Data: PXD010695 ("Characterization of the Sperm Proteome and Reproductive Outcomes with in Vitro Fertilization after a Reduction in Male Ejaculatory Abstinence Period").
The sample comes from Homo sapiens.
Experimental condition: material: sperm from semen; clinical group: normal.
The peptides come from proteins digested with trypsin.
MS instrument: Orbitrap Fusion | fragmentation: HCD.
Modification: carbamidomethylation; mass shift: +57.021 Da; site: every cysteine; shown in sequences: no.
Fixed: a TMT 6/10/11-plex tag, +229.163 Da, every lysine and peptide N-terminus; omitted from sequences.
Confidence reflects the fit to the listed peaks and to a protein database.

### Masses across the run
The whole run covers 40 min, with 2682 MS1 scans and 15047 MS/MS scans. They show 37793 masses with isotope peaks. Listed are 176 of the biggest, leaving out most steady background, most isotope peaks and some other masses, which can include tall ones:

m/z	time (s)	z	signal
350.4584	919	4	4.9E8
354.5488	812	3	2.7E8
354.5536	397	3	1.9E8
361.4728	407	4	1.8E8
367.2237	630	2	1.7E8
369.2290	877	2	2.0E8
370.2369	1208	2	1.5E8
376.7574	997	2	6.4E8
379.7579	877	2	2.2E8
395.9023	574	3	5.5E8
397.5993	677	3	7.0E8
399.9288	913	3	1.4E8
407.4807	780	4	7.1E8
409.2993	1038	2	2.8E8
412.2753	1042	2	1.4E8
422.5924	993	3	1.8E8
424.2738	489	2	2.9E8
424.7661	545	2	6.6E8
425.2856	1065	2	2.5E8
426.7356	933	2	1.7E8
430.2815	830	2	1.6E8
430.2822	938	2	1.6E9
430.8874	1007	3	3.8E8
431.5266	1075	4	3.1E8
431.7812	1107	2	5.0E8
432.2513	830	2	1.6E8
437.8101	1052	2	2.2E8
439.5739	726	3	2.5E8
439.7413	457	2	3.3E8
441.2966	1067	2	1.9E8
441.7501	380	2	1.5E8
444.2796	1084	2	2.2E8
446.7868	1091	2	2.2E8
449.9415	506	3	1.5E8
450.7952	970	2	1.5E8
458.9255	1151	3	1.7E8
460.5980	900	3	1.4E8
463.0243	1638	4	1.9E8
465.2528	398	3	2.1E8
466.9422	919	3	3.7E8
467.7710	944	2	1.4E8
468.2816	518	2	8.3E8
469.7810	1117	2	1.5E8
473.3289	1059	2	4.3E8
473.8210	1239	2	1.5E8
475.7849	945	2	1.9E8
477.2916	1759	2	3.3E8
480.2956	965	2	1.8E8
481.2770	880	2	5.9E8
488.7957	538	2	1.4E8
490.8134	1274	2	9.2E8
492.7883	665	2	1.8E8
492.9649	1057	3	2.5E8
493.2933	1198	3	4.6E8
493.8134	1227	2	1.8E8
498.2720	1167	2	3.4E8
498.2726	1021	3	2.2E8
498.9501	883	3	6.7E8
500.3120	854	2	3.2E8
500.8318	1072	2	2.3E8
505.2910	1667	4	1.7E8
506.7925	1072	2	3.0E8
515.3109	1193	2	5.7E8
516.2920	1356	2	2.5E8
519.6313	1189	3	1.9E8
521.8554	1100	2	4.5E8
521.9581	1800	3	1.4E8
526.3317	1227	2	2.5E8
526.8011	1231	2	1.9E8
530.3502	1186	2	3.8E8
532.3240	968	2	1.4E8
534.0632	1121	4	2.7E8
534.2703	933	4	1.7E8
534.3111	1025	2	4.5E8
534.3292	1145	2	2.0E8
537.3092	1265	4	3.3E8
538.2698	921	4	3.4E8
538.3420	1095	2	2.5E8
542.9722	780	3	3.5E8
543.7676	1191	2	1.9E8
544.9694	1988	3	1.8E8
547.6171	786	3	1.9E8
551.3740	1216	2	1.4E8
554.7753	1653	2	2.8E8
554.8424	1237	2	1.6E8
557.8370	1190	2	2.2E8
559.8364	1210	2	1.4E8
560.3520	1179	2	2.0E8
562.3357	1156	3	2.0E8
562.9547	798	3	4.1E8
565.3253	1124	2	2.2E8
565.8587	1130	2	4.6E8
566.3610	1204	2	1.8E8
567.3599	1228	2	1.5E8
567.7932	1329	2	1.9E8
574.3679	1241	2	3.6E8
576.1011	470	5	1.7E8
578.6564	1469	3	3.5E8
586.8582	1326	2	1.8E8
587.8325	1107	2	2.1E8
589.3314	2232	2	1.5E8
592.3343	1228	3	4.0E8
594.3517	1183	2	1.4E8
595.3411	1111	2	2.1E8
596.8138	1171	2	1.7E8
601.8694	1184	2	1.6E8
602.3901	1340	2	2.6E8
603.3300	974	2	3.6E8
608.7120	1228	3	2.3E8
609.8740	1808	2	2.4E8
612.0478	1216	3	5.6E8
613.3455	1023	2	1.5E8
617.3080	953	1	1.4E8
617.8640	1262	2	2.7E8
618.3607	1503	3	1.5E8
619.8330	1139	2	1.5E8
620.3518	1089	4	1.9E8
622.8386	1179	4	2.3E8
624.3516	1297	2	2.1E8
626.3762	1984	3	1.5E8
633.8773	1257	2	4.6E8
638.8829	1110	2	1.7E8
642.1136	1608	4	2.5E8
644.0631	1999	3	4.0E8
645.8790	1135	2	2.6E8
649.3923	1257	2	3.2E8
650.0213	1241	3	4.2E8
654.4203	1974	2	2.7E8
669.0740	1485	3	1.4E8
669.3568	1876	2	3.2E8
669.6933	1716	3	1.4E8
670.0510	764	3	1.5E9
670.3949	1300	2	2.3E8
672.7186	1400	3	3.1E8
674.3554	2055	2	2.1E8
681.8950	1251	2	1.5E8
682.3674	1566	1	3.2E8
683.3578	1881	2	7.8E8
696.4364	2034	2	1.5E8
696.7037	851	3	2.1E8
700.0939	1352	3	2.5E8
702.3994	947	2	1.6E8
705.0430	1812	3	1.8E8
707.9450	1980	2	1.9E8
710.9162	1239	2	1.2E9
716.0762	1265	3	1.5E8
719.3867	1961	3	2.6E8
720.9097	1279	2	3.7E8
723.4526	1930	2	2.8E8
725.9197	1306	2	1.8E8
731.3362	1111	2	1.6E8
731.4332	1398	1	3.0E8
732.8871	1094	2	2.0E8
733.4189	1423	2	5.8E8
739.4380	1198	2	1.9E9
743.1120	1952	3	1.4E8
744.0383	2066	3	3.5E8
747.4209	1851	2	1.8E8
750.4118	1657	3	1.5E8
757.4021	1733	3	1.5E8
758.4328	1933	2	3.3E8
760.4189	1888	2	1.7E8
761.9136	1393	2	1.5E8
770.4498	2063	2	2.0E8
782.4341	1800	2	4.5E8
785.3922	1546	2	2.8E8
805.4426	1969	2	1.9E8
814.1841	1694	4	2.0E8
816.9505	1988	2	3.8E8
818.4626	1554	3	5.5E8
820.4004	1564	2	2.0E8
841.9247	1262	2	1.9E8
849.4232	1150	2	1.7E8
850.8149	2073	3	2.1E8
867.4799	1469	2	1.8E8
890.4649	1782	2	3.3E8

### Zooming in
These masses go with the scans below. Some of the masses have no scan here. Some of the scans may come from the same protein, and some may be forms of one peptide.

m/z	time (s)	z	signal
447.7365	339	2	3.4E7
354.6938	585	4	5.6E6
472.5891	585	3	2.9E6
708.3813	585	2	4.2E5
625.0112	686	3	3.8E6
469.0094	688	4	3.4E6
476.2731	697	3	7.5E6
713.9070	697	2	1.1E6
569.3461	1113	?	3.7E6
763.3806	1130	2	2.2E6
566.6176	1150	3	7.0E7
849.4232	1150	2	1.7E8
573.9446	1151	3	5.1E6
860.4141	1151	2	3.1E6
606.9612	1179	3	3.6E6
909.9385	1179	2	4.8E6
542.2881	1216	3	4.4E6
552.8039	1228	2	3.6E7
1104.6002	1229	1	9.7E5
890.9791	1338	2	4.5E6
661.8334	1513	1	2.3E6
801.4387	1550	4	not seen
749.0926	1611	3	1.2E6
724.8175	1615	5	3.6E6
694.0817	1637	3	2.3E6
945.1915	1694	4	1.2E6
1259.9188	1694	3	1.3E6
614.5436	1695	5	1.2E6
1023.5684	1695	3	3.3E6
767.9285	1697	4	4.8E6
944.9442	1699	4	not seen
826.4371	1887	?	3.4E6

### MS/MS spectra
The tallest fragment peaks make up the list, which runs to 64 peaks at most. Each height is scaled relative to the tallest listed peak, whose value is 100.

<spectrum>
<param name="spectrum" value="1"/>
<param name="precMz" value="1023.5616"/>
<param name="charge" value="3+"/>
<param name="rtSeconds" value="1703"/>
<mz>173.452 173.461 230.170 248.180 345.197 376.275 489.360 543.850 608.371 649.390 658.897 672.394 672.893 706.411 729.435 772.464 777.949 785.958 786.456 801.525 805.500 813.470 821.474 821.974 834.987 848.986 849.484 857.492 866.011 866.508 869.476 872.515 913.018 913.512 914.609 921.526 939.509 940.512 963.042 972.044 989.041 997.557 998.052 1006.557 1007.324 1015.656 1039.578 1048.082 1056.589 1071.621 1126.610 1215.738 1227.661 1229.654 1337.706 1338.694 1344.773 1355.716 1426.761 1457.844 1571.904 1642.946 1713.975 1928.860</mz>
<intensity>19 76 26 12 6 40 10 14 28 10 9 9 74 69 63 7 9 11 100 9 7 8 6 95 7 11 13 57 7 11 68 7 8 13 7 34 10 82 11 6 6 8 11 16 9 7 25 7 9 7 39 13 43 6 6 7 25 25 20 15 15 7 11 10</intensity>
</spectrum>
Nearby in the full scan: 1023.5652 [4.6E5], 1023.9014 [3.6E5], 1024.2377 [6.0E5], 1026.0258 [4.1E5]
Putative peptide: DKVLTAEELNAAQTSVAYGCIK
Reliability: 90%
Competing matches: none
Source protein: Arginine--tRNA ligase, cytoplasmic (RARS1, P54136)
Peak labels: 786.456 (b10^2), 821.974 (b11^2), 940.512 (y6), 672.893 (b8^2), 706.411 (y4), 869.476 (y5), 729.435 (b9^2), 857.492 (b12^2), 1227.661 (y9), 376.275 (y1), 1126.610 (y8), 921.526 (b13^2), 608.371 (b7^2), 230.170 (tag ion), 1344.773 (b8), 1355.716 (y10), 1039.578 (y7), 1426.761 (y11), 1006.557 (b15-H2O^2), 1571.904 (b10), 543.850 (b6^2), 913.512 (b13-NH3^2 M+1), 849.484 (b12-NH3^2 M+1), 1215.738 (b7), 1713.975 (b12), 963.042 (b14-H2O^2), 848.986 (b12-NH3^2), 649.390 (y3), 489.360 (y2), 1056.589 (b16-NH3^2), 777.949 (b10-NH3^2), 801.525 (b3), 913.018 (b13-NH3^2), 1015.656 (b5), 1338.694 (y10-NH3), 914.609 (b4), 1642.946 (b11), 345.197 (b1), 972.044 (b14^2), 1337.706 (y10-H2O)

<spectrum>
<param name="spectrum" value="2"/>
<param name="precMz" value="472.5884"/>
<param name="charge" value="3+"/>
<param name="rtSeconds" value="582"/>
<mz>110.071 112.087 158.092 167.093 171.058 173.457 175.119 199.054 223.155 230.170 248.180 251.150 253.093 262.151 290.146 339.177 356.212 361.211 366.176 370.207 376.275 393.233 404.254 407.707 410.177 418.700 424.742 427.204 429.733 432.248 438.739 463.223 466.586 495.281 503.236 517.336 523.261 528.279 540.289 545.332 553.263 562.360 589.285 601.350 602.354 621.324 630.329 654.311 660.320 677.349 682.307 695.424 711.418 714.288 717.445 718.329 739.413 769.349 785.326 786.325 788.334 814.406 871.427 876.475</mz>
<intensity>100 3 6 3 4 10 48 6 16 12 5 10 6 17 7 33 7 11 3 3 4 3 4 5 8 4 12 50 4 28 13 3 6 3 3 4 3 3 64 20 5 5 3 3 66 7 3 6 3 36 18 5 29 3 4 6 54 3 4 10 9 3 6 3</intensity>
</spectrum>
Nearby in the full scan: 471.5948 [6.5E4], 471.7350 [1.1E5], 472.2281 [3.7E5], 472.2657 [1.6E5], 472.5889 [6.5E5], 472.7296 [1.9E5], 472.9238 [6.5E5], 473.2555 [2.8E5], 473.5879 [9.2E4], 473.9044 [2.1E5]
Putative peptide: MAIGHHIHDR
Reliability: 99%
Competing matches: none
Source protein: Myeloid leukemia factor 1 (MLF1, P58340)
Peak labels: 110.071 (immonium H), 602.354 (b4), 540.289 (y4), 739.413 (b5), 427.204 (y3), 175.119 (y1), 677.349 (y5), 339.177 (y5^2), 711.418 (a5), 432.248 (b2), 545.332 (b3), 223.155 (internal HI-CO), 438.739 (b6^2), 230.170 (tag ion), 361.211 (b1), 251.150 (internal HI), 410.177 (y3-NH3), 290.146 (y2), 621.324 (b9^2), 871.427 (y7), 466.586 (precursor-H2O^3), 158.092 (y1-NH3), 253.093 (internal HD), 407.707 (y6^2), 517.336 (a3), 404.254 (a2), 429.733 (b6-H2O^2), 503.236 (internal HIHD), 112.087 (immonium R-NH3), 523.261 (y4-NH3), 876.475 (b6), 370.207 (b5^2), 660.320 (y5-NH3), 366.176 (internal IHD), 495.281 (b7^2), 528.279 (y9^2), 814.406 (y6)

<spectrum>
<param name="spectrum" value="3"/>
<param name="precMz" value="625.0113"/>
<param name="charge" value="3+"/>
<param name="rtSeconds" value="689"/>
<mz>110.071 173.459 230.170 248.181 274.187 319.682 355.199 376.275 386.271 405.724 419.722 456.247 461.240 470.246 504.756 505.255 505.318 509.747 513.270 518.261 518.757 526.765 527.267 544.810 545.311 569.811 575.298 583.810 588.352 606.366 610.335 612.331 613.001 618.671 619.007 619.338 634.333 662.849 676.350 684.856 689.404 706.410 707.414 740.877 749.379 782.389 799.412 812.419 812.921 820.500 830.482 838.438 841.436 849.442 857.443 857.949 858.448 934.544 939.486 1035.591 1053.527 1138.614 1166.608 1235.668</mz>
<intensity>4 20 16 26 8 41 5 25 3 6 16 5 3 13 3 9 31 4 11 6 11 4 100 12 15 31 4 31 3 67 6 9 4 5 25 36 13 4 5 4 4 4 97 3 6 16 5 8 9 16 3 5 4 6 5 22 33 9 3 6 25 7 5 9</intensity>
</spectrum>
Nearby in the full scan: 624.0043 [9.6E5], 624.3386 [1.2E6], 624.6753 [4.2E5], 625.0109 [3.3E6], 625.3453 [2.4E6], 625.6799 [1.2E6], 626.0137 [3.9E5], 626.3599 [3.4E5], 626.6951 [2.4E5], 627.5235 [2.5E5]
Putative peptide: RHDAETNITTEK
Reliability: 99%
Competing matches: none
Source protein: Kinesin-like protein KIF1A (KIF1A, Q12756)
Peak labels: 527.267 (b7^2), 707.414 (y4), 606.366 (y3), 319.682 (b3^2), 619.338 (precursor-NH3^3), 583.810 (b8^2), 505.318 (y2), 376.275 (y1), 1053.527 (b7), 619.007 (precursor-H2O^3), 230.170 (tag ion), 419.722 (b5^2), 820.500 (y5), 634.333 (b9^2), 470.246 (b6^2), 518.757 (b7-NH3^2), 934.544 (y6), 1235.668 (y9), 1138.614 (a8), 749.379 (b11^2), 1035.591 (y7), 518.261 (b7-H2O^2), 676.350 (b10-NH3^2), 1166.608 (b8), 838.438 (b5), 355.199 (b4^2), 575.298 (b8-NH3^2), 689.404 (y4-H2O), 110.071 (immonium H), 684.856 (b10^2), 461.240 (b6-H2O^2), 939.486 (b6), 386.271 (b1), 588.352 (y3-H2O)

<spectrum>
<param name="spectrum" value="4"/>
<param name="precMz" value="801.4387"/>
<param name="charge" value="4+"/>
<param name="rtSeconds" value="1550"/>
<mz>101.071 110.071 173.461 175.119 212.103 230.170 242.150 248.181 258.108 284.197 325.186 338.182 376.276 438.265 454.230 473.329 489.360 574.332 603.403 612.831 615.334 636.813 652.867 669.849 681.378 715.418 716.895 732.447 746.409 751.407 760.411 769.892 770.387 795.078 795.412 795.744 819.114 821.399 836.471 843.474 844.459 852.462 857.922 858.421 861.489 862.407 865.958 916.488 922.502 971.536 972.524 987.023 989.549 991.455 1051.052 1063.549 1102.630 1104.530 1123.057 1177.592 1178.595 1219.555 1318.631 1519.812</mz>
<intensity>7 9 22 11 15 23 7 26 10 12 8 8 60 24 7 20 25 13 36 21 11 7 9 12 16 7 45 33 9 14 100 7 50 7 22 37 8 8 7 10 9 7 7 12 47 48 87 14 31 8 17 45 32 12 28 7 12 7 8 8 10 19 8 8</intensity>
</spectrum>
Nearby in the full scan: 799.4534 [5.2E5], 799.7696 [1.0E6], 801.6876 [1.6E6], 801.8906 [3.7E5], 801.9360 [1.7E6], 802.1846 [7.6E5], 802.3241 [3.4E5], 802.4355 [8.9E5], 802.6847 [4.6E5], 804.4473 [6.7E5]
Putative peptide: LKNCGCLGASPNLEQLQEENLK
Reliability: 99%
Competing matches: none
Source protein: Arginine--tRNA ligase, cytoplasmic (RARS1, P54136)
Peak labels: 760.411 (b10^2), 865.958 (b12^2), 376.276 (y1), 861.489 (y5), 716.895 (b9^2), 987.023 (b14^2), 603.403 (y3), 732.447 (y4), 989.549 (y6), 922.502 (b13^2), 1051.052 (b15^2), 489.360 (y2), 230.170 (tag ion), 972.524 (y6-NH3), 681.378 (b8^2), 212.103 (internal PN), 751.407 (b10-H2O^2), 1102.630 (y7), 258.108 (internal EQ), 843.474 (y5-H2O), 652.867 (b7^2), 844.459 (y5-NH3), 971.536 (y6-H2O), 1519.812 (b10), 325.186 (internal PNL), 101.071 (immonium Q), 242.150 (internal QL), 715.418 (y4-NH3), 454.230 (internal PNLE)

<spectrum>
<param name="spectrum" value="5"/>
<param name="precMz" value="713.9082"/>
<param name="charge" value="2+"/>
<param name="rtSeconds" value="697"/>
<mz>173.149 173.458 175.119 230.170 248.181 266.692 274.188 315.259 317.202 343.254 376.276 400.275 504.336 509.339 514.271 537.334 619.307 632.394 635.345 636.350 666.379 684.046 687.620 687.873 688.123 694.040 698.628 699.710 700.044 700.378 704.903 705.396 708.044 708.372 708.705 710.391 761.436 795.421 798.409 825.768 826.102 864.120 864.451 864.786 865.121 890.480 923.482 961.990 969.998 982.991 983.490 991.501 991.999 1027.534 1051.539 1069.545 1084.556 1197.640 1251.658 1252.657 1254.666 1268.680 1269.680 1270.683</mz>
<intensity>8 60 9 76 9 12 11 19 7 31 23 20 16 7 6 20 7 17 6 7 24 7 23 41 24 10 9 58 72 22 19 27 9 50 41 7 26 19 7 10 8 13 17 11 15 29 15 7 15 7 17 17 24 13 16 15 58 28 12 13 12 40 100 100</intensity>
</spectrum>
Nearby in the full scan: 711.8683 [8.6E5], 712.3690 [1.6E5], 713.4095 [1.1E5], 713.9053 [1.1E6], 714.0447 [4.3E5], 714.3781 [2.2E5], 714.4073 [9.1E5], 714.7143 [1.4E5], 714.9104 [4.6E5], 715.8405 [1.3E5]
Putative peptide: LGHEEQQK
Reliability: 99%
Competing matches: none
Source protein: Reticulocalbin-2 (RCN2, Q14257)
Peak labels: 230.170 (tag ion), 1084.556 (y7), 343.254 (b1), 890.480 (y5), 705.396 (precursor-NH3^2), 761.436 (y4), 666.379 (b4), 376.276 (y1), 537.334 (b3), 400.275 (b2), 704.903 (precursor-H2O^2), 795.421 (b5), 315.259 (a1), 632.394 (y3), 1051.539 (b7), 504.336 (y2), 923.482 (b6), 1027.534 (y6), 509.339 (a3), 514.271 (y6^2)

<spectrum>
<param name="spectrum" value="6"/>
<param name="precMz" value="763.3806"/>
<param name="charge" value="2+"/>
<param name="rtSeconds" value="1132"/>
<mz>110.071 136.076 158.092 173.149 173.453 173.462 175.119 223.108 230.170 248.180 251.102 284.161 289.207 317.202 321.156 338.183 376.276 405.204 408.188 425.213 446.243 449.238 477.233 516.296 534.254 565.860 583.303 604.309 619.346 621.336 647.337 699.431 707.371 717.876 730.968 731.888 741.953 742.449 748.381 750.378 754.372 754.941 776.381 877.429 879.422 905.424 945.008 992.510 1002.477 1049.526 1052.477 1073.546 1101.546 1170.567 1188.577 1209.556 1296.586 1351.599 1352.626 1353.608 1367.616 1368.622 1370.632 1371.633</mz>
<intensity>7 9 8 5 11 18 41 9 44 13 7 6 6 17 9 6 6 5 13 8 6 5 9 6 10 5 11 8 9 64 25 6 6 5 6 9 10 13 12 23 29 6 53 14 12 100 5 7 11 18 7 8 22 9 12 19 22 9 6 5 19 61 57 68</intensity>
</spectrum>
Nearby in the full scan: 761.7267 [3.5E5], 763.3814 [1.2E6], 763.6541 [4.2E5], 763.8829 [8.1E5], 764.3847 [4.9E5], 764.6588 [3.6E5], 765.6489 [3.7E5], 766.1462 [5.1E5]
Putative peptide: SCGLEEPVSYR
Reliability: 99%
Competing matches: none
Source protein: Sperm acrosome membrane-associated protein 4 (SPACA4, Q8TDM5)
Peak labels: 905.424 (b6), 621.336 (y5), 776.381 (b5), 230.170 (tag ion), 175.119 (y1), 754.372 (precursor-H2O^2), 647.337 (b4), 750.378 (y6), 1101.546 (b8), 1209.556 (y10), 1049.526 (y9), 317.202 (b1), 877.429 (a6), 408.188 (y3-NH3), 879.422 (y7), 1188.577 (b9), 748.381 (a5), 1002.477 (b7), 534.254 (b3), 1170.567 (b9-H2O), 619.346 (a4), 321.156 (y2-NH3), 223.108 (internal SY-CO), 136.076 (immonium Y), 477.233 (b2), 425.213 (y3), 604.309 (y5-NH3), 158.092 (y1-NH3), 1073.546 (a8), 251.102 (internal SY), 992.510 (y8), 338.183 (y2), 284.161 (internal PVS), 289.207 (a1), 449.238 (a2)

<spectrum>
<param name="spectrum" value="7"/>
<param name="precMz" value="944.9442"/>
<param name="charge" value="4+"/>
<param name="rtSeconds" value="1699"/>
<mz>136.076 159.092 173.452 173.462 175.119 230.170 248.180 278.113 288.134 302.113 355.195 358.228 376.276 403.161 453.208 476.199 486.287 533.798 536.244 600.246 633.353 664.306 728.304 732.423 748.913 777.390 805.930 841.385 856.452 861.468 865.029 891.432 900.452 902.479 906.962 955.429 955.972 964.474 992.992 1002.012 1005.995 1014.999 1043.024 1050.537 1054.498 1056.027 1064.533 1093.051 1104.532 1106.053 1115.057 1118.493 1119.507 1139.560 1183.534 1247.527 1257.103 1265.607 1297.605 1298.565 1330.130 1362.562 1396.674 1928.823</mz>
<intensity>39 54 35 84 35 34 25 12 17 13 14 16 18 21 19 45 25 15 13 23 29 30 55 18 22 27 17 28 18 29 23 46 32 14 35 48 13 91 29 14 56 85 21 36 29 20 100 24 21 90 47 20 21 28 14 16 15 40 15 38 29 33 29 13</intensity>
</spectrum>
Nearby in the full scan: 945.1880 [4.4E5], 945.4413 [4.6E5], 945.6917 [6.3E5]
Putative peptide: QQFVEYDKNSDDTVTWDEYNIQM(+15.99)YDR
Reliability: 99%
Competing matches: none
Source protein: Reticulocalbin-2 (RCN2, Q14257)
Peak labels: 1064.533 (b14^2), 964.474 (b12^2), 1106.053 (b15-H2O^2), 1014.999 (b13^2), 1005.995 (b13-H2O^2), 728.304 (y5), 159.092 (immonium W), 955.429 (y7), 1115.057 (b15^2), 891.432 (y7-CH4SO), 1265.607 (b17^2), 136.076 (immonium Y), 1298.565 (y10-CH4SO), 175.119 (y1), 906.962 (b11^2), 230.170 (tag ion), 1362.562 (y10), 664.306 (y5-CH4SO), 633.353 (b3), 1054.498 (y8-CH4SO), 861.468 (b5), 1330.130 (b18^2), 1139.560 (b7), 841.385 (y6), 777.390 (y6-CH4SO), 486.287 (b2), 600.246 (y4), 748.913 (b8^2), 403.161 (internal TWD), 1118.493 (y8), 1056.027 (b14-NH3^2), 453.208 (y3), 732.423 (b4), 288.134 (internal TW), 805.930 (b9^2), 1247.527 (y9), 358.228 (b1), 1257.103 (b17-NH3^2), 1183.534 (y9-CH4SO), 536.244 (y4-CH4SO), 302.113 (internal WD), 278.113 (internal YN)

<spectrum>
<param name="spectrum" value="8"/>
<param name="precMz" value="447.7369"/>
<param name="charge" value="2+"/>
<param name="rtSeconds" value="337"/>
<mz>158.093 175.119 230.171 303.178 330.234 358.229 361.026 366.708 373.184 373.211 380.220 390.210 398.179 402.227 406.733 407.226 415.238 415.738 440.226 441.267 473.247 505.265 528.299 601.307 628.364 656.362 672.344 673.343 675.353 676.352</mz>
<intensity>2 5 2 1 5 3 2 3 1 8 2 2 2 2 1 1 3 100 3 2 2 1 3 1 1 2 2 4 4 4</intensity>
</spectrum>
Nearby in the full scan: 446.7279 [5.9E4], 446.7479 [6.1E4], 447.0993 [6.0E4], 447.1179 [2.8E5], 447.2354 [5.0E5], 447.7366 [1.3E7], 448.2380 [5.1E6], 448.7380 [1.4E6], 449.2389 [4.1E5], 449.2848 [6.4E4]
Putative peptide: AGM(+15.99)SGAR
Reliability: 65%
Competing matches: something else, probability 35%
Source protein: Uncharacterized protein KIAA1958 (KIAA1958, Q8N8K9), if the peptide is right
Peak labels: 415.738 (precursor-CH4SO^2), 175.119 (y1), 330.234 (a2), 358.229 (b2), 528.299 (b4-CH4SO), 230.171 (tag ion), 441.267 (b3-CH4SO), 656.362 (b6-CH4SO), 473.247 (y5-CH4SO), 390.210 (y4), 158.093 (y1-NH3), 303.178 (y3), 373.184 (y4-NH3), 505.265 (b3)

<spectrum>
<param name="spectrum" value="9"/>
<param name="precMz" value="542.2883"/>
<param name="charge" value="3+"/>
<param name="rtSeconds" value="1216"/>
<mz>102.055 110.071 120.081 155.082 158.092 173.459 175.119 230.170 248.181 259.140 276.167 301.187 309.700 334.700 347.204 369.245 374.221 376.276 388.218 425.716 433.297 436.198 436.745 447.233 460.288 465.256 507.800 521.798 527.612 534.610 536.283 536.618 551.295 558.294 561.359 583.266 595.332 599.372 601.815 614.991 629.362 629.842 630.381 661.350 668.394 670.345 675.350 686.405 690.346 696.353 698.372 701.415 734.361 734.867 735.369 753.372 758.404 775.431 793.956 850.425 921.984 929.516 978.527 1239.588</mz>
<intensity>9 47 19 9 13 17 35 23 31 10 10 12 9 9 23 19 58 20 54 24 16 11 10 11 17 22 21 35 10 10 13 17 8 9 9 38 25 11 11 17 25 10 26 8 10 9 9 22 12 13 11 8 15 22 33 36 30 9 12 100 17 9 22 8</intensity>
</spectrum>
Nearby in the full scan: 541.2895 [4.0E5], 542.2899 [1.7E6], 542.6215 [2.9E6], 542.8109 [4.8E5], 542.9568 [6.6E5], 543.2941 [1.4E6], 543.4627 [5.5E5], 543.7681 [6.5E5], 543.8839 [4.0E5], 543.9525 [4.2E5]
Putative peptide: RPYEPGIFCTR
Reliability: 99%
Competing matches: none
Source protein: GLIPR1-like protein 2 (GLIPR1L2, Q4G1C9)
Peak labels: 850.425 (y7), 388.218 (b4^2), 583.266 (y4), 753.372 (y6), 521.798 (b7^2), 175.119 (y1), 758.404 (b4-NH3), 629.362 (b3-NH3), 595.332 (b8^2), 425.716 (y7^2), 230.170 (tag ion), 465.256 (b6^2), 120.081 (immonium F), 536.618 (precursor-H2O^3 M+1), 696.353 (y5), 536.283 (precursor-H2O^3), 158.092 (y1-NH3), 436.198 (y3), 259.140 (y2-NH3), 276.167 (y2), 436.745 (b5^2), 155.082 (internal PG), 102.055 (immonium E), 675.350 (b9^2), 775.431 (b4), 1239.588 (y10)

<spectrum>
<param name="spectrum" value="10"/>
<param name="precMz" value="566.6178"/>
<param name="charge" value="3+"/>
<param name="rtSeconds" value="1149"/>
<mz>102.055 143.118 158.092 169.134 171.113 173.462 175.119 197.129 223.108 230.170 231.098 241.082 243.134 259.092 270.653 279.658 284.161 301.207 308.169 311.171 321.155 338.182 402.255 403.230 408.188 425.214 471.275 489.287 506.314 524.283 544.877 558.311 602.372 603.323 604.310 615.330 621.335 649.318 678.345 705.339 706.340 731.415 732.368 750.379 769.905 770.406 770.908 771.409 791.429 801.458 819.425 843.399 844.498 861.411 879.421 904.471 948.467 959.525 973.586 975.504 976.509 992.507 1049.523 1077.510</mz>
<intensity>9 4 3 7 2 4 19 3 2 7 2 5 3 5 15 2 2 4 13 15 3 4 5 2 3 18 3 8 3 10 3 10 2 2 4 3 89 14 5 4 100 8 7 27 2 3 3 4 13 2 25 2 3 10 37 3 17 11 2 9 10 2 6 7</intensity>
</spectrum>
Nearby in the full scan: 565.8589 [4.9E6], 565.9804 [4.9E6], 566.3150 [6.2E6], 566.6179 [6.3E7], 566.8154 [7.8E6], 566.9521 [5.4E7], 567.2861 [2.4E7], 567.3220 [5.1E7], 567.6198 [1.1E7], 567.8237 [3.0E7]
Relative to scan 6, the neutral mass is about 172.08 Da heavier. Recurring here: that scan's y1, y2, y3, y5, y6, y7, y8 and y9. Moved by the same mass: scan 6's b1 to 489.287 (b3 here), b2 to 649.318 (b4 here), b3 to 706.340 (b5 here), b4 to 819.425 (b6 here), b5 to 948.467 (b7 here).
Putative peptide: ATSCGLEEPVSYR
Reliability: 99%
Competing matches: none
Source protein: Sperm acrosome membrane-associated protein 4 (SPACA4, Q8TDM5)
Peak labels: 706.340 (b5), 621.335 (y5), 879.421 (y7), 750.379 (y6), 819.425 (b6), 175.119 (y1), 425.214 (y3), 948.467 (b7), 311.171 (y5^2), 649.318 (b4), 791.429 (a6), 861.411 (y7-H2O), 524.283 (y4), 102.055 (immonium E), 489.287 (b3), 1077.510 (b8), 230.170 (tag ion), 732.368 (y6-H2O), 169.134 (internal PV-CO), 1049.523 (y9), 402.255 (b2), 678.345 (a5), 259.092 (internal EE), 241.082 (internal EE-H2O), 604.310 (y5-NH3), 301.207 (b1), 143.118 (internal GL-CO), 338.182 (y2), 197.129 (internal PV), 243.134 (internal LE), 408.188 (y3-NH3), 158.092 (y1-NH3), 471.275 (b3-H2O), 321.155 (y2-NH3), 231.098 (internal EE-CO), 992.507 (y8), 603.323 (y5-H2O), 284.161 (internal PVS), 171.113 (internal GL)

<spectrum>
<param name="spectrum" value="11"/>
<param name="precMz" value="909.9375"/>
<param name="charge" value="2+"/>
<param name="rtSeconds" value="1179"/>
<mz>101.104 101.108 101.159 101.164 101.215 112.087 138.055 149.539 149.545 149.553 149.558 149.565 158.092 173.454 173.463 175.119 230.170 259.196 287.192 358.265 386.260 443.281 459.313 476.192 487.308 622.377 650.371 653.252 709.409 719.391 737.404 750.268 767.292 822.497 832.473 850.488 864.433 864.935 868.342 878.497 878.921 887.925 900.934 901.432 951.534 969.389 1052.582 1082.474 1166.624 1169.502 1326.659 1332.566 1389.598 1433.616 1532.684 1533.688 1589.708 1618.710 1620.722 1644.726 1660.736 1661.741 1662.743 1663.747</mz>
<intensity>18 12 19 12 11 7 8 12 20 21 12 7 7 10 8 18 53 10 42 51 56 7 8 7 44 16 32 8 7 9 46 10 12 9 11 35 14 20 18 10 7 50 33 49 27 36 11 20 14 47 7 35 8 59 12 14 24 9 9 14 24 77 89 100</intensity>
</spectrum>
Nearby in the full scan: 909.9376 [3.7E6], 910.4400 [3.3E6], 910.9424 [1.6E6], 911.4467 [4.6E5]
Putative peptide: GVTYSLTTNCCTGR
Reliability: 99%
Competing matches: none
Source protein: Sperm acrosome membrane-associated protein 4 (SPACA4, Q8TDM5)
Peak labels: 1433.616 (y12), 386.260 (b2), 230.170 (tag ion), 358.265 (a2), 901.432 (precursor-NH3^2), 1169.502 (y10), 737.404 (b5), 487.308 (b3), 287.192 (b1), 969.389 (y8), 850.488 (b6), 1332.566 (y11), 900.934 (precursor-H2O^2), 650.371 (b4), 951.534 (b7), 1082.474 (y9), 868.342 (y7), 175.119 (y1), 622.377 (a4), 1166.624 (b9), 1533.688 (y13 M+1), 1532.684 (y13), 767.292 (y6), 832.473 (b6-H2O), 1052.582 (b8), 750.268 (y6-NH3), 259.196 (a1), 822.497 (a6), 719.391 (b5-H2O), 653.252 (y5), 459.313 (a3), 709.409 (a5), 112.087 (immonium R-NH3), 476.192 (y4-NH3), 1326.659 (b10), 158.092 (y1-NH3)

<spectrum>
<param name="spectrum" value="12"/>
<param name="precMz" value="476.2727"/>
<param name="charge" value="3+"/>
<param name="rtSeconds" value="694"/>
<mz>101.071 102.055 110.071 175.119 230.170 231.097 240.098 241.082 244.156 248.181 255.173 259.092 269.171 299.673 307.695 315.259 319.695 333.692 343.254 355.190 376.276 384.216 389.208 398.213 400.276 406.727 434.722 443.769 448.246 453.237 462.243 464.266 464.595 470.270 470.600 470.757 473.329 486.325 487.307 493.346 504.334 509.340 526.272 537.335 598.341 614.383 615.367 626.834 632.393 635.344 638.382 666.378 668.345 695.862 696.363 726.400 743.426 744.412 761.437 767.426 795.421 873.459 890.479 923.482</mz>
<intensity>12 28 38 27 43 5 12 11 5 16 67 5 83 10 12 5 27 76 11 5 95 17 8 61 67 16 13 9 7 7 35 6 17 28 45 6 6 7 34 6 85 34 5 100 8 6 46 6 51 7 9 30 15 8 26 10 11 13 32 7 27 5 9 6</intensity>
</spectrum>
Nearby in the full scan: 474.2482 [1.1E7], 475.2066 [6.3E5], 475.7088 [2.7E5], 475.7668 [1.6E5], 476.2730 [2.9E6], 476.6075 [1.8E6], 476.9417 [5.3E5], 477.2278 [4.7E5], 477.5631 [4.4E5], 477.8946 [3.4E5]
The same neutral mass as scan 5, in a different charge state and at about the same time. Recurring here: scan 5's b4, b5, b6, y1, y2, y3, y4 and y5.
Putative peptide: LGHEEQQK
Reliability: 99%
Competing matches: none
Source protein: Reticulocalbin-2 (RCN2, Q14257)
Peak labels: 537.335 (b3), 376.276 (y1), 504.334 (y2), 269.171 (b3^2), 333.692 (b4^2), 400.276 (b2), 398.213 (b5^2), 632.393 (y3), 615.367 (y3-NH3), 470.600 (precursor-NH3^3), 230.170 (tag ion), 110.071 (immonium H), 462.243 (b6^2), 487.307 (y2-NH3), 509.340 (a3), 761.437 (y4), 666.378 (b4), 470.270 (precursor-H2O^3), 102.055 (immonium E), 795.421 (b5), 744.412 (y4-NH3), 101.071 (immonium Q), 743.426 (y4-H2O), 343.254 (b1), 241.082 (internal EE-H2O), 890.479 (y5), 638.382 (a4), 389.208 (b5-H2O^2), 486.325 (y2-H2O), 453.237 (b6-H2O^2), 767.426 (a5), 923.482 (b6), 614.383 (y3-H2O), 315.259 (a1), 526.272 (b7^2), 231.097 (internal EE-CO), 873.459 (y5-NH3), 244.156 (y2-NH3^2), 259.092 (internal EE)

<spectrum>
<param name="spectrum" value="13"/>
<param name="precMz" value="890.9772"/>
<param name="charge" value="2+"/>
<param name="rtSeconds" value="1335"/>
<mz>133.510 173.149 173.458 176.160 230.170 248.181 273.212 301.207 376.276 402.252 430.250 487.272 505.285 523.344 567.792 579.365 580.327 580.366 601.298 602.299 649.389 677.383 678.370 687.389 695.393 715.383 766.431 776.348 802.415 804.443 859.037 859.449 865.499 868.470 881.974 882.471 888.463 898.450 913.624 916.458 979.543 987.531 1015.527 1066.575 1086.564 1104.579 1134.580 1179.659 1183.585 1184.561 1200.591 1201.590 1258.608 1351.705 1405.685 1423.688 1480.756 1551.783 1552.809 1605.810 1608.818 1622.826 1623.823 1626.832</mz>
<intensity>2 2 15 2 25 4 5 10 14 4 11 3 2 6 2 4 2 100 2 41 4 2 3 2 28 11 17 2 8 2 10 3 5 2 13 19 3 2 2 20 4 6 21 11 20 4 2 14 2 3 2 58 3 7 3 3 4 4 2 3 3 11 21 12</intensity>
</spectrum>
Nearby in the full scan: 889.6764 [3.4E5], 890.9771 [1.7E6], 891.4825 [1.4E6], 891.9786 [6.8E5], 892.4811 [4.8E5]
Putative peptide: unidentified

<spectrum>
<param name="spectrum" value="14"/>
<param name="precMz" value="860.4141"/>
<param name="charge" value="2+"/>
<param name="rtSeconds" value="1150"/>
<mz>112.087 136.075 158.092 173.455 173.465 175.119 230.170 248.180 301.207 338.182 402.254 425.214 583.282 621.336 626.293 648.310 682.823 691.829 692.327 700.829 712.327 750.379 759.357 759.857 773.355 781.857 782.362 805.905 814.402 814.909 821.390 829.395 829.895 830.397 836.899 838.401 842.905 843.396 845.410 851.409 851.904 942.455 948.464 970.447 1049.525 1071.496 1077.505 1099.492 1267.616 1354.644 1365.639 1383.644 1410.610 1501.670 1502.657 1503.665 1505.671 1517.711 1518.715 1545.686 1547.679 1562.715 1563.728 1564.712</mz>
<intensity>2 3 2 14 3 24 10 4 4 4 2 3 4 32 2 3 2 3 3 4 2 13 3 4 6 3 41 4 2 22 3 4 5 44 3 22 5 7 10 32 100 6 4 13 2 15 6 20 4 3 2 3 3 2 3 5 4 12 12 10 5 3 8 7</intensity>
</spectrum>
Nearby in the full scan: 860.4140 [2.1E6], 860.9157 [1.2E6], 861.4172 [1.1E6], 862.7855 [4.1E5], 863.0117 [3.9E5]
Compared with scan 10, this peptide measures about 21.98 Da heavier. The peaks in common include scan 10's b1, b2, y1, y2, y3, y5 and y6. Shifted by that mass: that scan's b7 to 970.447, b8 to 1099.492.
Putative peptide: ATSCGLEEPVSYR, carrying a sodium ion in place of a proton (+21.982 Da) at an undetermined site
Reliability: 90%
Competing matches: none
Source protein: Sperm acrosome membrane-associated protein 4 (SPACA4, Q8TDM5)
Peak labels: 851.904 (precursor-NH3^2), 621.336 (y5), 851.409 (precursor-H2O^2), 175.119 (y1), 1099.492 (b8), 1071.496 (a8), 970.447 (b7), 750.379 (y6), 230.170 (tag ion), 942.455 (a7), 301.207 (b1), 338.182 (y2), 425.214 (y3), 136.075 (immonium Y), 402.254 (b2), 112.087 (immonium R-NH3), 158.092 (y1-NH3)

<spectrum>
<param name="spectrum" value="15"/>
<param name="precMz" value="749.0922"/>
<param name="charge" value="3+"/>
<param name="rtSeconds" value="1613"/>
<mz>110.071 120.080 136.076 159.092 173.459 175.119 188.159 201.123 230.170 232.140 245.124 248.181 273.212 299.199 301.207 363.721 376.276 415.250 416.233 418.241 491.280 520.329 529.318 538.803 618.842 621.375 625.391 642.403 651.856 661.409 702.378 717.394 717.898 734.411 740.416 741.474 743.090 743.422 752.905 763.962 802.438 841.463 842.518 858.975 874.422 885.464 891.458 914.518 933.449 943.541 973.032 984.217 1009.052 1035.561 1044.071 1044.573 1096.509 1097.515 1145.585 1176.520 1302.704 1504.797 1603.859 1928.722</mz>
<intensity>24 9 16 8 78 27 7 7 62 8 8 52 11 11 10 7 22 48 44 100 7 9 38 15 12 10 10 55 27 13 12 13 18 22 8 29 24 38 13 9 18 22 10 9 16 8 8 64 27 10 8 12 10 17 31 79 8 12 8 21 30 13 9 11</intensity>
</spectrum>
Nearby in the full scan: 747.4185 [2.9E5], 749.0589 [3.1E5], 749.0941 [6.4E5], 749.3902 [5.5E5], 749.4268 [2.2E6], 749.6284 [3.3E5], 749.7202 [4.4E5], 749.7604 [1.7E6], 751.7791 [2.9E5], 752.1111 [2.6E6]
Putative peptide: ADLIVTTPEKWDGVSR
Reliability: 99%
Competing matches: none
Source protein: Activating signal cointegrator 1 complex subunit 3 (ASCC3, Q8N3C0)
Peak labels: 418.241 (y4), 914.518 (b12^2), 230.170 (tag ion), 642.403 (b4), 416.233 (b2), 529.318 (b3), 743.422 (precursor-NH3^3), 1302.704 (y9), 741.474 (b5), 651.856 (y9^2), 175.119 (y1), 743.090 (precursor-H2O^3), 802.438 (y12^2), 538.803 (y7^2), 752.905 (y11^2), 1504.797 (y11), 702.378 (y10^2), 273.212 (a1), 842.518 (b6), 301.207 (b1), 763.962 (b10^2), 1603.859 (y12), 858.975 (y13^2), 973.032 (y15^2), 245.124 (y2-NH3), 159.092 (immonium W), 885.464 (internal PEKWD), 201.123 (internal VT)

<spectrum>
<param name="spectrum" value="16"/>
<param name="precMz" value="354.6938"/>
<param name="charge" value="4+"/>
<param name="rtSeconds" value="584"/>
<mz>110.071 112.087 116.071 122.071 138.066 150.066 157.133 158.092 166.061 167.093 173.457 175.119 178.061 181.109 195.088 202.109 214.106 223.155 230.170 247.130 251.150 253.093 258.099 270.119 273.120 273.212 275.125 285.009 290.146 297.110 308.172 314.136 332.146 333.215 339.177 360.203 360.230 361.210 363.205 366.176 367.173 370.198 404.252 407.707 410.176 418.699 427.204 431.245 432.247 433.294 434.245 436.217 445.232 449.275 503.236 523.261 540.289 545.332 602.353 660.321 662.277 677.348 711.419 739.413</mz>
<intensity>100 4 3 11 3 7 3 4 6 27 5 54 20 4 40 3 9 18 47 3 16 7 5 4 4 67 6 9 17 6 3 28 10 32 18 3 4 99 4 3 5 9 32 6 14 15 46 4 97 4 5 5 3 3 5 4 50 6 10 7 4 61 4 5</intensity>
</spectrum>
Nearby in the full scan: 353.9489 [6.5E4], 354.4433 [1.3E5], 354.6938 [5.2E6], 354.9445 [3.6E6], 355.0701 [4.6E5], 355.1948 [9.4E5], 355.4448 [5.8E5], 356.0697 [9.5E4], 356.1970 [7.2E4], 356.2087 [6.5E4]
Same neutral mass as scan 2, at another charge and at about the same time. The peaks in common include scan 2's b5, y1, y2, y3, y4, y5, y5^2 and y6^2.
Putative peptide: MAIGHHIHDR
Reliability: 99%
Competing matches: none
Source protein: Myeloid leukemia factor 1 (MLF1, P58340)
Peak labels: 110.071 (immonium H), 361.210 (b1), 432.247 (b2), 677.348 (y5), 175.119 (y1), 540.289 (y4), 230.170 (tag ion), 427.204 (y3), 195.088 (internal GH), 404.252 (a2), 333.215 (a1), 167.093 (internal GH-CO), 223.155 (internal HI-CO), 339.177 (y5^2), 290.146 (y2), 251.150 (internal HI), 410.176 (y3-NH3), 602.353 (b4), 332.146 (internal GHH), 214.106 (y3^2), 253.093 (internal HD), 660.321 (y5-NH3), 275.125 (internal HH), 407.707 (y6^2), 545.332 (b3), 436.217 (y7^2), 739.413 (b5), 503.236 (internal HIHD), 523.261 (y4-NH3), 273.120 (y2-NH3), 158.092 (y1-NH3), 112.087 (immonium R-NH3), 711.419 (a5), 445.232 (internal IGHH), 247.130 (internal HH-CO), 308.172 (internal IGH), 366.176 (internal IHD)

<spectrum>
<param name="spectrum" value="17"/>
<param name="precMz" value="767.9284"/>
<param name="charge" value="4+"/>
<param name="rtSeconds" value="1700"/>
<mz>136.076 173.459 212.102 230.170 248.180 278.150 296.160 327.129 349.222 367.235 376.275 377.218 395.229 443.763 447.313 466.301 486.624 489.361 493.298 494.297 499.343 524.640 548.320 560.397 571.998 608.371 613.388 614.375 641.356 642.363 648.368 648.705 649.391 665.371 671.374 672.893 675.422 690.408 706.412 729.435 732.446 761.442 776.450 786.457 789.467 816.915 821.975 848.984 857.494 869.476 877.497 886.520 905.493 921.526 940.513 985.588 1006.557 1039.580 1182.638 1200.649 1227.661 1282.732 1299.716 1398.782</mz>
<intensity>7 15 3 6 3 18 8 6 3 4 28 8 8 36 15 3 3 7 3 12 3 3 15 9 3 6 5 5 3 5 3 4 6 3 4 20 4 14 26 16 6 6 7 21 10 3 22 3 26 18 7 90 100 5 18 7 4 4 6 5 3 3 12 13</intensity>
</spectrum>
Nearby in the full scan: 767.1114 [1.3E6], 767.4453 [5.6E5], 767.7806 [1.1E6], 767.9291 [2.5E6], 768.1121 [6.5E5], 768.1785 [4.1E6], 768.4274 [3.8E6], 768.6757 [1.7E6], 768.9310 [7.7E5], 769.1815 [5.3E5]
Same neutral mass as scan 1, at another charge and at about the same time. Shared peaks include that scan's y1, y2, y3, y4, y5, y6, y7 and y9.
Putative peptide: DKVLTAEELNAAQTSVAYGCIK
Reliability: 99%
Competing matches: none
Source protein: Arginine--tRNA ligase, cytoplasmic (RARS1, P54136)
Peak labels: 376.275 (y1), 857.494 (b12^2), 706.412 (y4), 821.975 (b11^2), 786.457 (b10^2), 672.893 (b8^2), 940.513 (y6), 869.476 (y5), 729.435 (b9^2), 489.361 (y2), 136.076 (immonium Y), 608.371 (b7^2), 649.391 (y3), 230.170 (tag ion), 921.526 (b13^2), 1006.557 (b15-H2O^2), 1039.580 (y7), 848.984 (b12-NH3^2), 1227.661 (y9)

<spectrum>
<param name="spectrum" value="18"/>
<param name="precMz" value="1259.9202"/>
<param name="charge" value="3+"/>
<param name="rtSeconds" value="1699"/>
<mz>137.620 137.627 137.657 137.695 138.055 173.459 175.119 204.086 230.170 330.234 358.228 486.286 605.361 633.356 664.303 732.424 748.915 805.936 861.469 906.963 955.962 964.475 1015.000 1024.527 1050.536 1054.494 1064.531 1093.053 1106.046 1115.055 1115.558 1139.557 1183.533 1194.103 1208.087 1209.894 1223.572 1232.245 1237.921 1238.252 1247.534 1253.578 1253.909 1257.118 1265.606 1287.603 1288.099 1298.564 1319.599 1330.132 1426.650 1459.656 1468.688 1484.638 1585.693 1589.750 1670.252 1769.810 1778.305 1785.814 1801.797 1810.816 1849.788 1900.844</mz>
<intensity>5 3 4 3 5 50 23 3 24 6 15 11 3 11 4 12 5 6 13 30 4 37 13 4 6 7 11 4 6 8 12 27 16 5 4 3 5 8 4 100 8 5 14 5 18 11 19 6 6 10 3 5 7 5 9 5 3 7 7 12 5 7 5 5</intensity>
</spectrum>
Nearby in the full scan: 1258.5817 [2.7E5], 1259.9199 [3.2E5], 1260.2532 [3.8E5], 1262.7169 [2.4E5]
Putative peptide: QQFVEYDKNSDDTVTWDEYNIQM(+15.99)YDR isolated at M+1
Reliability: 99%
Competing matches: none
Source protein: Reticulocalbin-2 (RCN2, Q14257)
Peak labels: 1238.252 (precursor-CH4SO^3), 964.475 (b12^2), 906.963 (b11^2), 1139.557 (b7), 230.170 (tag ion), 175.119 (y1), 1288.099 (y19-CH4SO^2 M+1), 1265.606 (b17^2), 1183.533 (y9-CH4SO), 358.228 (b1), 1253.909 (precursor-NH3^3), 861.469 (b5), 1015.000 (b13^2), 1115.558 (b15^2 M+1), 1785.814 (y14-CH4SO), 732.424 (b4), 1064.531 (b14^2), 1287.603 (y19-CH4SO^2), 486.286 (b2), 633.356 (b3), 1330.132 (b18^2), 1585.693 (y12-CH4SO), 1247.534 (y9), 1115.055 (b15^2), 1468.688 (b20^2), 1054.494 (y8-CH4SO), 805.936 (b9^2), 1106.046 (b15-H2O^2), 1298.564 (y10-CH4SO), 330.234 (a1), 1319.599 (y19^2), 1900.844 (y15-CH4SO), 1849.788 (y14), 1484.638 (y11-CH4SO), 748.915 (b8^2), 1253.578 (precursor-H2O^3), 1024.527 (b6), 955.962 (b12-NH3^2), 664.303 (y5-CH4SO), 1208.087 (b16^2), 605.361 (a3)

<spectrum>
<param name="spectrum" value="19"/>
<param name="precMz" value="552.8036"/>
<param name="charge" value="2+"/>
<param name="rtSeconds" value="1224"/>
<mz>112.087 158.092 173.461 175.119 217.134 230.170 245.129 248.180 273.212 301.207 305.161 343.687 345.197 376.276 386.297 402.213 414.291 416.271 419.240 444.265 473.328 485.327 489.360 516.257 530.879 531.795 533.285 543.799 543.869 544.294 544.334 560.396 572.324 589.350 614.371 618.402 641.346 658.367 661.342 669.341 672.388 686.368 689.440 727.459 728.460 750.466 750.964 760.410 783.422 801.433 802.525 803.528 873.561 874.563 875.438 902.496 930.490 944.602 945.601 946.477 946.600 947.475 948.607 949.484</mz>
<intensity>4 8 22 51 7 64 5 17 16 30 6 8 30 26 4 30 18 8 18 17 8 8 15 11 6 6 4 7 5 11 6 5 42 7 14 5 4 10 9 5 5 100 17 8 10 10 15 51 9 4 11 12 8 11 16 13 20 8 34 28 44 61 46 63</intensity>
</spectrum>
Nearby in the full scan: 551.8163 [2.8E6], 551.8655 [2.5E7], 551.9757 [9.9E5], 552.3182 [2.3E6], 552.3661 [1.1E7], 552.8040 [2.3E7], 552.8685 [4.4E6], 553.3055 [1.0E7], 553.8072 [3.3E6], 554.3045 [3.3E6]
Putative peptide: DVQNPFR
Reliability: 99%
Competing matches: none
Source protein: Nuclear pore membrane glycoprotein 210-like (NUP210L, Q5VU65)
Peak labels: 686.368 (b4), 230.170 (tag ion), 760.410 (y6), 175.119 (y1), 572.324 (b3), 345.197 (b1), 402.213 (y3-NH3), 930.490 (b6), 419.240 (y3), 444.265 (b2), 902.496 (a6), 516.257 (y4-NH3), 544.294 (precursor-NH3^2), 661.342 (y5), 783.422 (b5), 158.092 (y1-NH3), 416.271 (a2), 543.799 (precursor-H2O^2), 305.161 (y2-NH3), 544.334 (a3), 669.341 (b4-NH3), 533.285 (y4), 112.087 (immonium R-NH3)

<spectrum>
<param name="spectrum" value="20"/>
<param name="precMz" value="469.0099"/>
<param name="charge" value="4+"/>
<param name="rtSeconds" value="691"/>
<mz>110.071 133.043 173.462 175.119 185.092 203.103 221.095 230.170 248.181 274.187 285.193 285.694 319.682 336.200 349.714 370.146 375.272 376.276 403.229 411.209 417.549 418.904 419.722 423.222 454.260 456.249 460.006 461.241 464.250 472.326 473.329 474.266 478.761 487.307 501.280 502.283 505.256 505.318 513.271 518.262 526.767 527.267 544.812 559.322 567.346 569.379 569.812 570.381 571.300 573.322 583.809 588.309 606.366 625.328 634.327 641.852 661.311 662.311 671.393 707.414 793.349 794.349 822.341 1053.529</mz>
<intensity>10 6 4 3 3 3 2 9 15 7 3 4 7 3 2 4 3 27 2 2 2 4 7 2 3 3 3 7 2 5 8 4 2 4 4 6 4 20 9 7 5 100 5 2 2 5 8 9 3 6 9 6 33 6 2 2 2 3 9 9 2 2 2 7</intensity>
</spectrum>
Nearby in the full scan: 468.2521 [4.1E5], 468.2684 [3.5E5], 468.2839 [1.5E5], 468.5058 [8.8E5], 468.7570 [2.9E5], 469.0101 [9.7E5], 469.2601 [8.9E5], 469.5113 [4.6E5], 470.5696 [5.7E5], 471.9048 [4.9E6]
Same neutral mass as scan 3, at another charge and at about the same time. The peaks in common include scan 3's b7, b7^2, b8^2, b9^2, y1, y2, y3 and y4.
Putative peptide: RHDAETNITTEK
Reliability: 99%
Competing matches: none
Source protein: Kinesin-like protein KIF1A (KIF1A, Q12756)
Peak labels: 527.267 (b7^2), 606.366 (y3), 376.276 (y1), 505.318 (y2), 110.071 (immonium H), 583.809 (b8^2), 707.414 (y4), 230.170 (tag ion), 419.722 (b5^2), 319.682 (b3^2), 461.241 (b6-H2O^2), 518.262 (b7-H2O^2), 1053.529 (b7), 625.328 (b9-H2O^2), 487.307 (y2-H2O), 185.092 (internal TT-H2O), 203.103 (internal TT), 423.222 (b9^3), 634.327 (b9^2), 411.209 (b5-NH3^2)

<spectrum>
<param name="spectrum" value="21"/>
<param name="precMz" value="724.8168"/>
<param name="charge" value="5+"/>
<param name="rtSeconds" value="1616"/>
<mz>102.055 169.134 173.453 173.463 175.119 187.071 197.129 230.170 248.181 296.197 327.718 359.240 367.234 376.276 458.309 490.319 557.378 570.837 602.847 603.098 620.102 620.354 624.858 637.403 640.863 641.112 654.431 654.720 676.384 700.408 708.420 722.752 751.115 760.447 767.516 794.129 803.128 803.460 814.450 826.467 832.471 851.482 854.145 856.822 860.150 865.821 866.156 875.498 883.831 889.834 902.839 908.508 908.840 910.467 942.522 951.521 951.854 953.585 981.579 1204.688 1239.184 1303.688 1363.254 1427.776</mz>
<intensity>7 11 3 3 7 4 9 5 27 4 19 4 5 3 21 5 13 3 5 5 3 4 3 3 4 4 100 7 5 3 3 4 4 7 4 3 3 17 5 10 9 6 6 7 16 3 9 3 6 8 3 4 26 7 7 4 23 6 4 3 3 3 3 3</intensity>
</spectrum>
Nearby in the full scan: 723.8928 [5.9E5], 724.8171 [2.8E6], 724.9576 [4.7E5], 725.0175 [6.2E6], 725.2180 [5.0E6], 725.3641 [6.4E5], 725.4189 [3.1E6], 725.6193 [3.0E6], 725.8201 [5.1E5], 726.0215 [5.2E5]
Putative peptide: none found

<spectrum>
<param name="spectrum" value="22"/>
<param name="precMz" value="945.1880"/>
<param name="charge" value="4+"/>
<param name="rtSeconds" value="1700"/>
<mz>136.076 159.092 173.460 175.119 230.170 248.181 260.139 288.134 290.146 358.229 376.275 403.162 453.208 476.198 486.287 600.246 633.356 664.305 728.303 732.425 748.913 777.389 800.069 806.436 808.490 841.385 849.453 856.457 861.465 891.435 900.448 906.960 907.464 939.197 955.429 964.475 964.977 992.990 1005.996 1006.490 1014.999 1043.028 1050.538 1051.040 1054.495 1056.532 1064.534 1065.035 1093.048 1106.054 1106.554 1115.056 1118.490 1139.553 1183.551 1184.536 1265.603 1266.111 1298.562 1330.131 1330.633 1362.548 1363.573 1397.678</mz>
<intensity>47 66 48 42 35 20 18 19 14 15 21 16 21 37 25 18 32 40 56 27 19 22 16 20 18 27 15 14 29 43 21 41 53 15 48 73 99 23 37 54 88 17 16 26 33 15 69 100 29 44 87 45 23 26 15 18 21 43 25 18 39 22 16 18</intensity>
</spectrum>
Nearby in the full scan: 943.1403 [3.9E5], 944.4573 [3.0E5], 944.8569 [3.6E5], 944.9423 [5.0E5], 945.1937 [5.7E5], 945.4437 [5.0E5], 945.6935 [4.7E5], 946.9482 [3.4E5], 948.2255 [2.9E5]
Putative peptide: QQFVEYDKNSDDTVTWDEYNIQM(+15.99)YDR isolated at M+1
Reliability: 80%
Competing matches: something else, probability 20%
Source protein: Reticulocalbin-2 (RCN2, Q14257), if the peptide is right
Peak labels: 1065.035 (b14^2 M+1), 964.977 (b12^2 M+1), 1014.999 (b13^2), 1106.554 (b15-NH3^2), 964.475 (b12^2), 1064.534 (b14^2), 159.092 (immonium W), 728.303 (y5), 1006.490 (b13-NH3^2), 907.464 (b11^2 M+1), 955.429 (y7), 136.076 (immonium Y), 1115.056 (b15^2), 1106.054 (b15-H2O^2), 1266.111 (b17^2 M+1), 891.435 (y7-CH4SO), 175.119 (y1), 906.960 (b11^2), 664.305 (y5-CH4SO), 1330.633 (b18^2 M+1), 1005.996 (b13-H2O^2), 230.170 (tag ion), 1054.495 (y8-CH4SO), 633.356 (b3), 861.465 (b5), 732.425 (b4), 841.385 (y6), 1139.553 (b7), 486.287 (b2), 1298.562 (y10-CH4SO), 1118.490 (y8), 777.389 (y6-CH4SO), 1265.603 (b17^2), 453.208 (y3), 288.134 (internal TW), 748.913 (b8^2), 600.246 (y4), 260.139 (internal TW-CO), 1330.131 (b18^2), 403.162 (internal TWD), 849.453 (b10^2), 358.229 (b1), 290.146 (y2)

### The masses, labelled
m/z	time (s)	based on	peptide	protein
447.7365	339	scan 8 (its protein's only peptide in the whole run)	AGM(+15.99)SGAR (uncertain)	KIAA1958, if the peptide is right (rests on one peptide)
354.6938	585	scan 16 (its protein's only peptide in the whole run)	MAIGHHIHDR	MLF1 (rests on one peptide)
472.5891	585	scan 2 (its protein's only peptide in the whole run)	MAIGHHIHDR	MLF1 (rests on one peptide)
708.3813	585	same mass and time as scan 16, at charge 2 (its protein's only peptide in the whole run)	MAIGHHIHDR	MLF1 (rests on one peptide)
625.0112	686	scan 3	RHDAETNITTEK	KIF1A
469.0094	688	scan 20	RHDAETNITTEK	KIF1A
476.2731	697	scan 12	LGHEEQQK	RCN2
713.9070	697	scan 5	LGHEEQQK	RCN2
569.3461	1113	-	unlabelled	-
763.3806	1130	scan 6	SCGLEEPVSYR	SPACA4
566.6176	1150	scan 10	ATSCGLEEPVSYR	SPACA4
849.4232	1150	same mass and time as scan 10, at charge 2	ATSCGLEEPVSYR	SPACA4
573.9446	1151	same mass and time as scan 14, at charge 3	ATSCGLEEPVSYR and a sodium ion in place of a proton (+21.982 Da), position not fixed by the fragments	SPACA4
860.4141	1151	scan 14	ATSCGLEEPVSYR with a sodium ion in place of a proton (+21.982 Da) (unlocalised)	SPACA4
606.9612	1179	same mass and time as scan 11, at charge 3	GVTYSLTTNCCTGR	SPACA4
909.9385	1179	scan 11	GVTYSLTTNCCTGR	SPACA4
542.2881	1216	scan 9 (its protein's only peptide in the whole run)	RPYEPGIFCTR	GLIPR1L2 (rests on one peptide)
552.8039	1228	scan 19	DVQNPFR	NUP210L
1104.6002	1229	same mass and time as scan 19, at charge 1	DVQNPFR	NUP210L
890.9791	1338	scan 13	unlabelled	-
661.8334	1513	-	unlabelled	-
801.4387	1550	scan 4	LKNCGCLGASPNLEQLQEENLK	RARS1
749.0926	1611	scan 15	ADLIVTTPEKWDGVSR	ASCC3
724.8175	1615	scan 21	unlabelled	-
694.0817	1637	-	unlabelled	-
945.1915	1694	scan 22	QQFVEYDKNSDDTVTWDEYNIQM(+15.99)YDR isolated at M+1 (uncertain)	RCN2, if the peptide is right
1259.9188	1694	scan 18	QQFVEYDKNSDDTVTWDEYNIQM(+15.99)YDR isolated at M+1	RCN2
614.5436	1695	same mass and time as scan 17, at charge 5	DKVLTAEELNAAQTSVAYGCIK	RARS1
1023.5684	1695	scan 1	DKVLTAEELNAAQTSVAYGCIK	RARS1
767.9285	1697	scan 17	DKVLTAEELNAAQTSVAYGCIK	RARS1
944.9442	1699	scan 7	QQFVEYDKNSDDTVTWDEYNIQM(+15.99)YDR	RCN2
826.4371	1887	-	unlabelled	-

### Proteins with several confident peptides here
- Scans 1, 4 and 17: 2 peptides of Arginine--tRNA ligase, cytoplasmic (RARS1, P54136). These scans cover residues 29-50 and 483-504 of its 660 residues.
- Scans 5, 7, 12 and 18: 2 peptides of Reticulocalbin-2 (RCN2, Q14257). These scans cover residues 57-64 and 104-129 of its 317 residues. Scan 22 may belong here too.
- Scans 6, 10, 11 and 14: 3 peptides of Sperm acrosome membrane-associated protein 4 (SPACA4, Q8TDM5). These scans cover residues 68-94 of its 124 residues.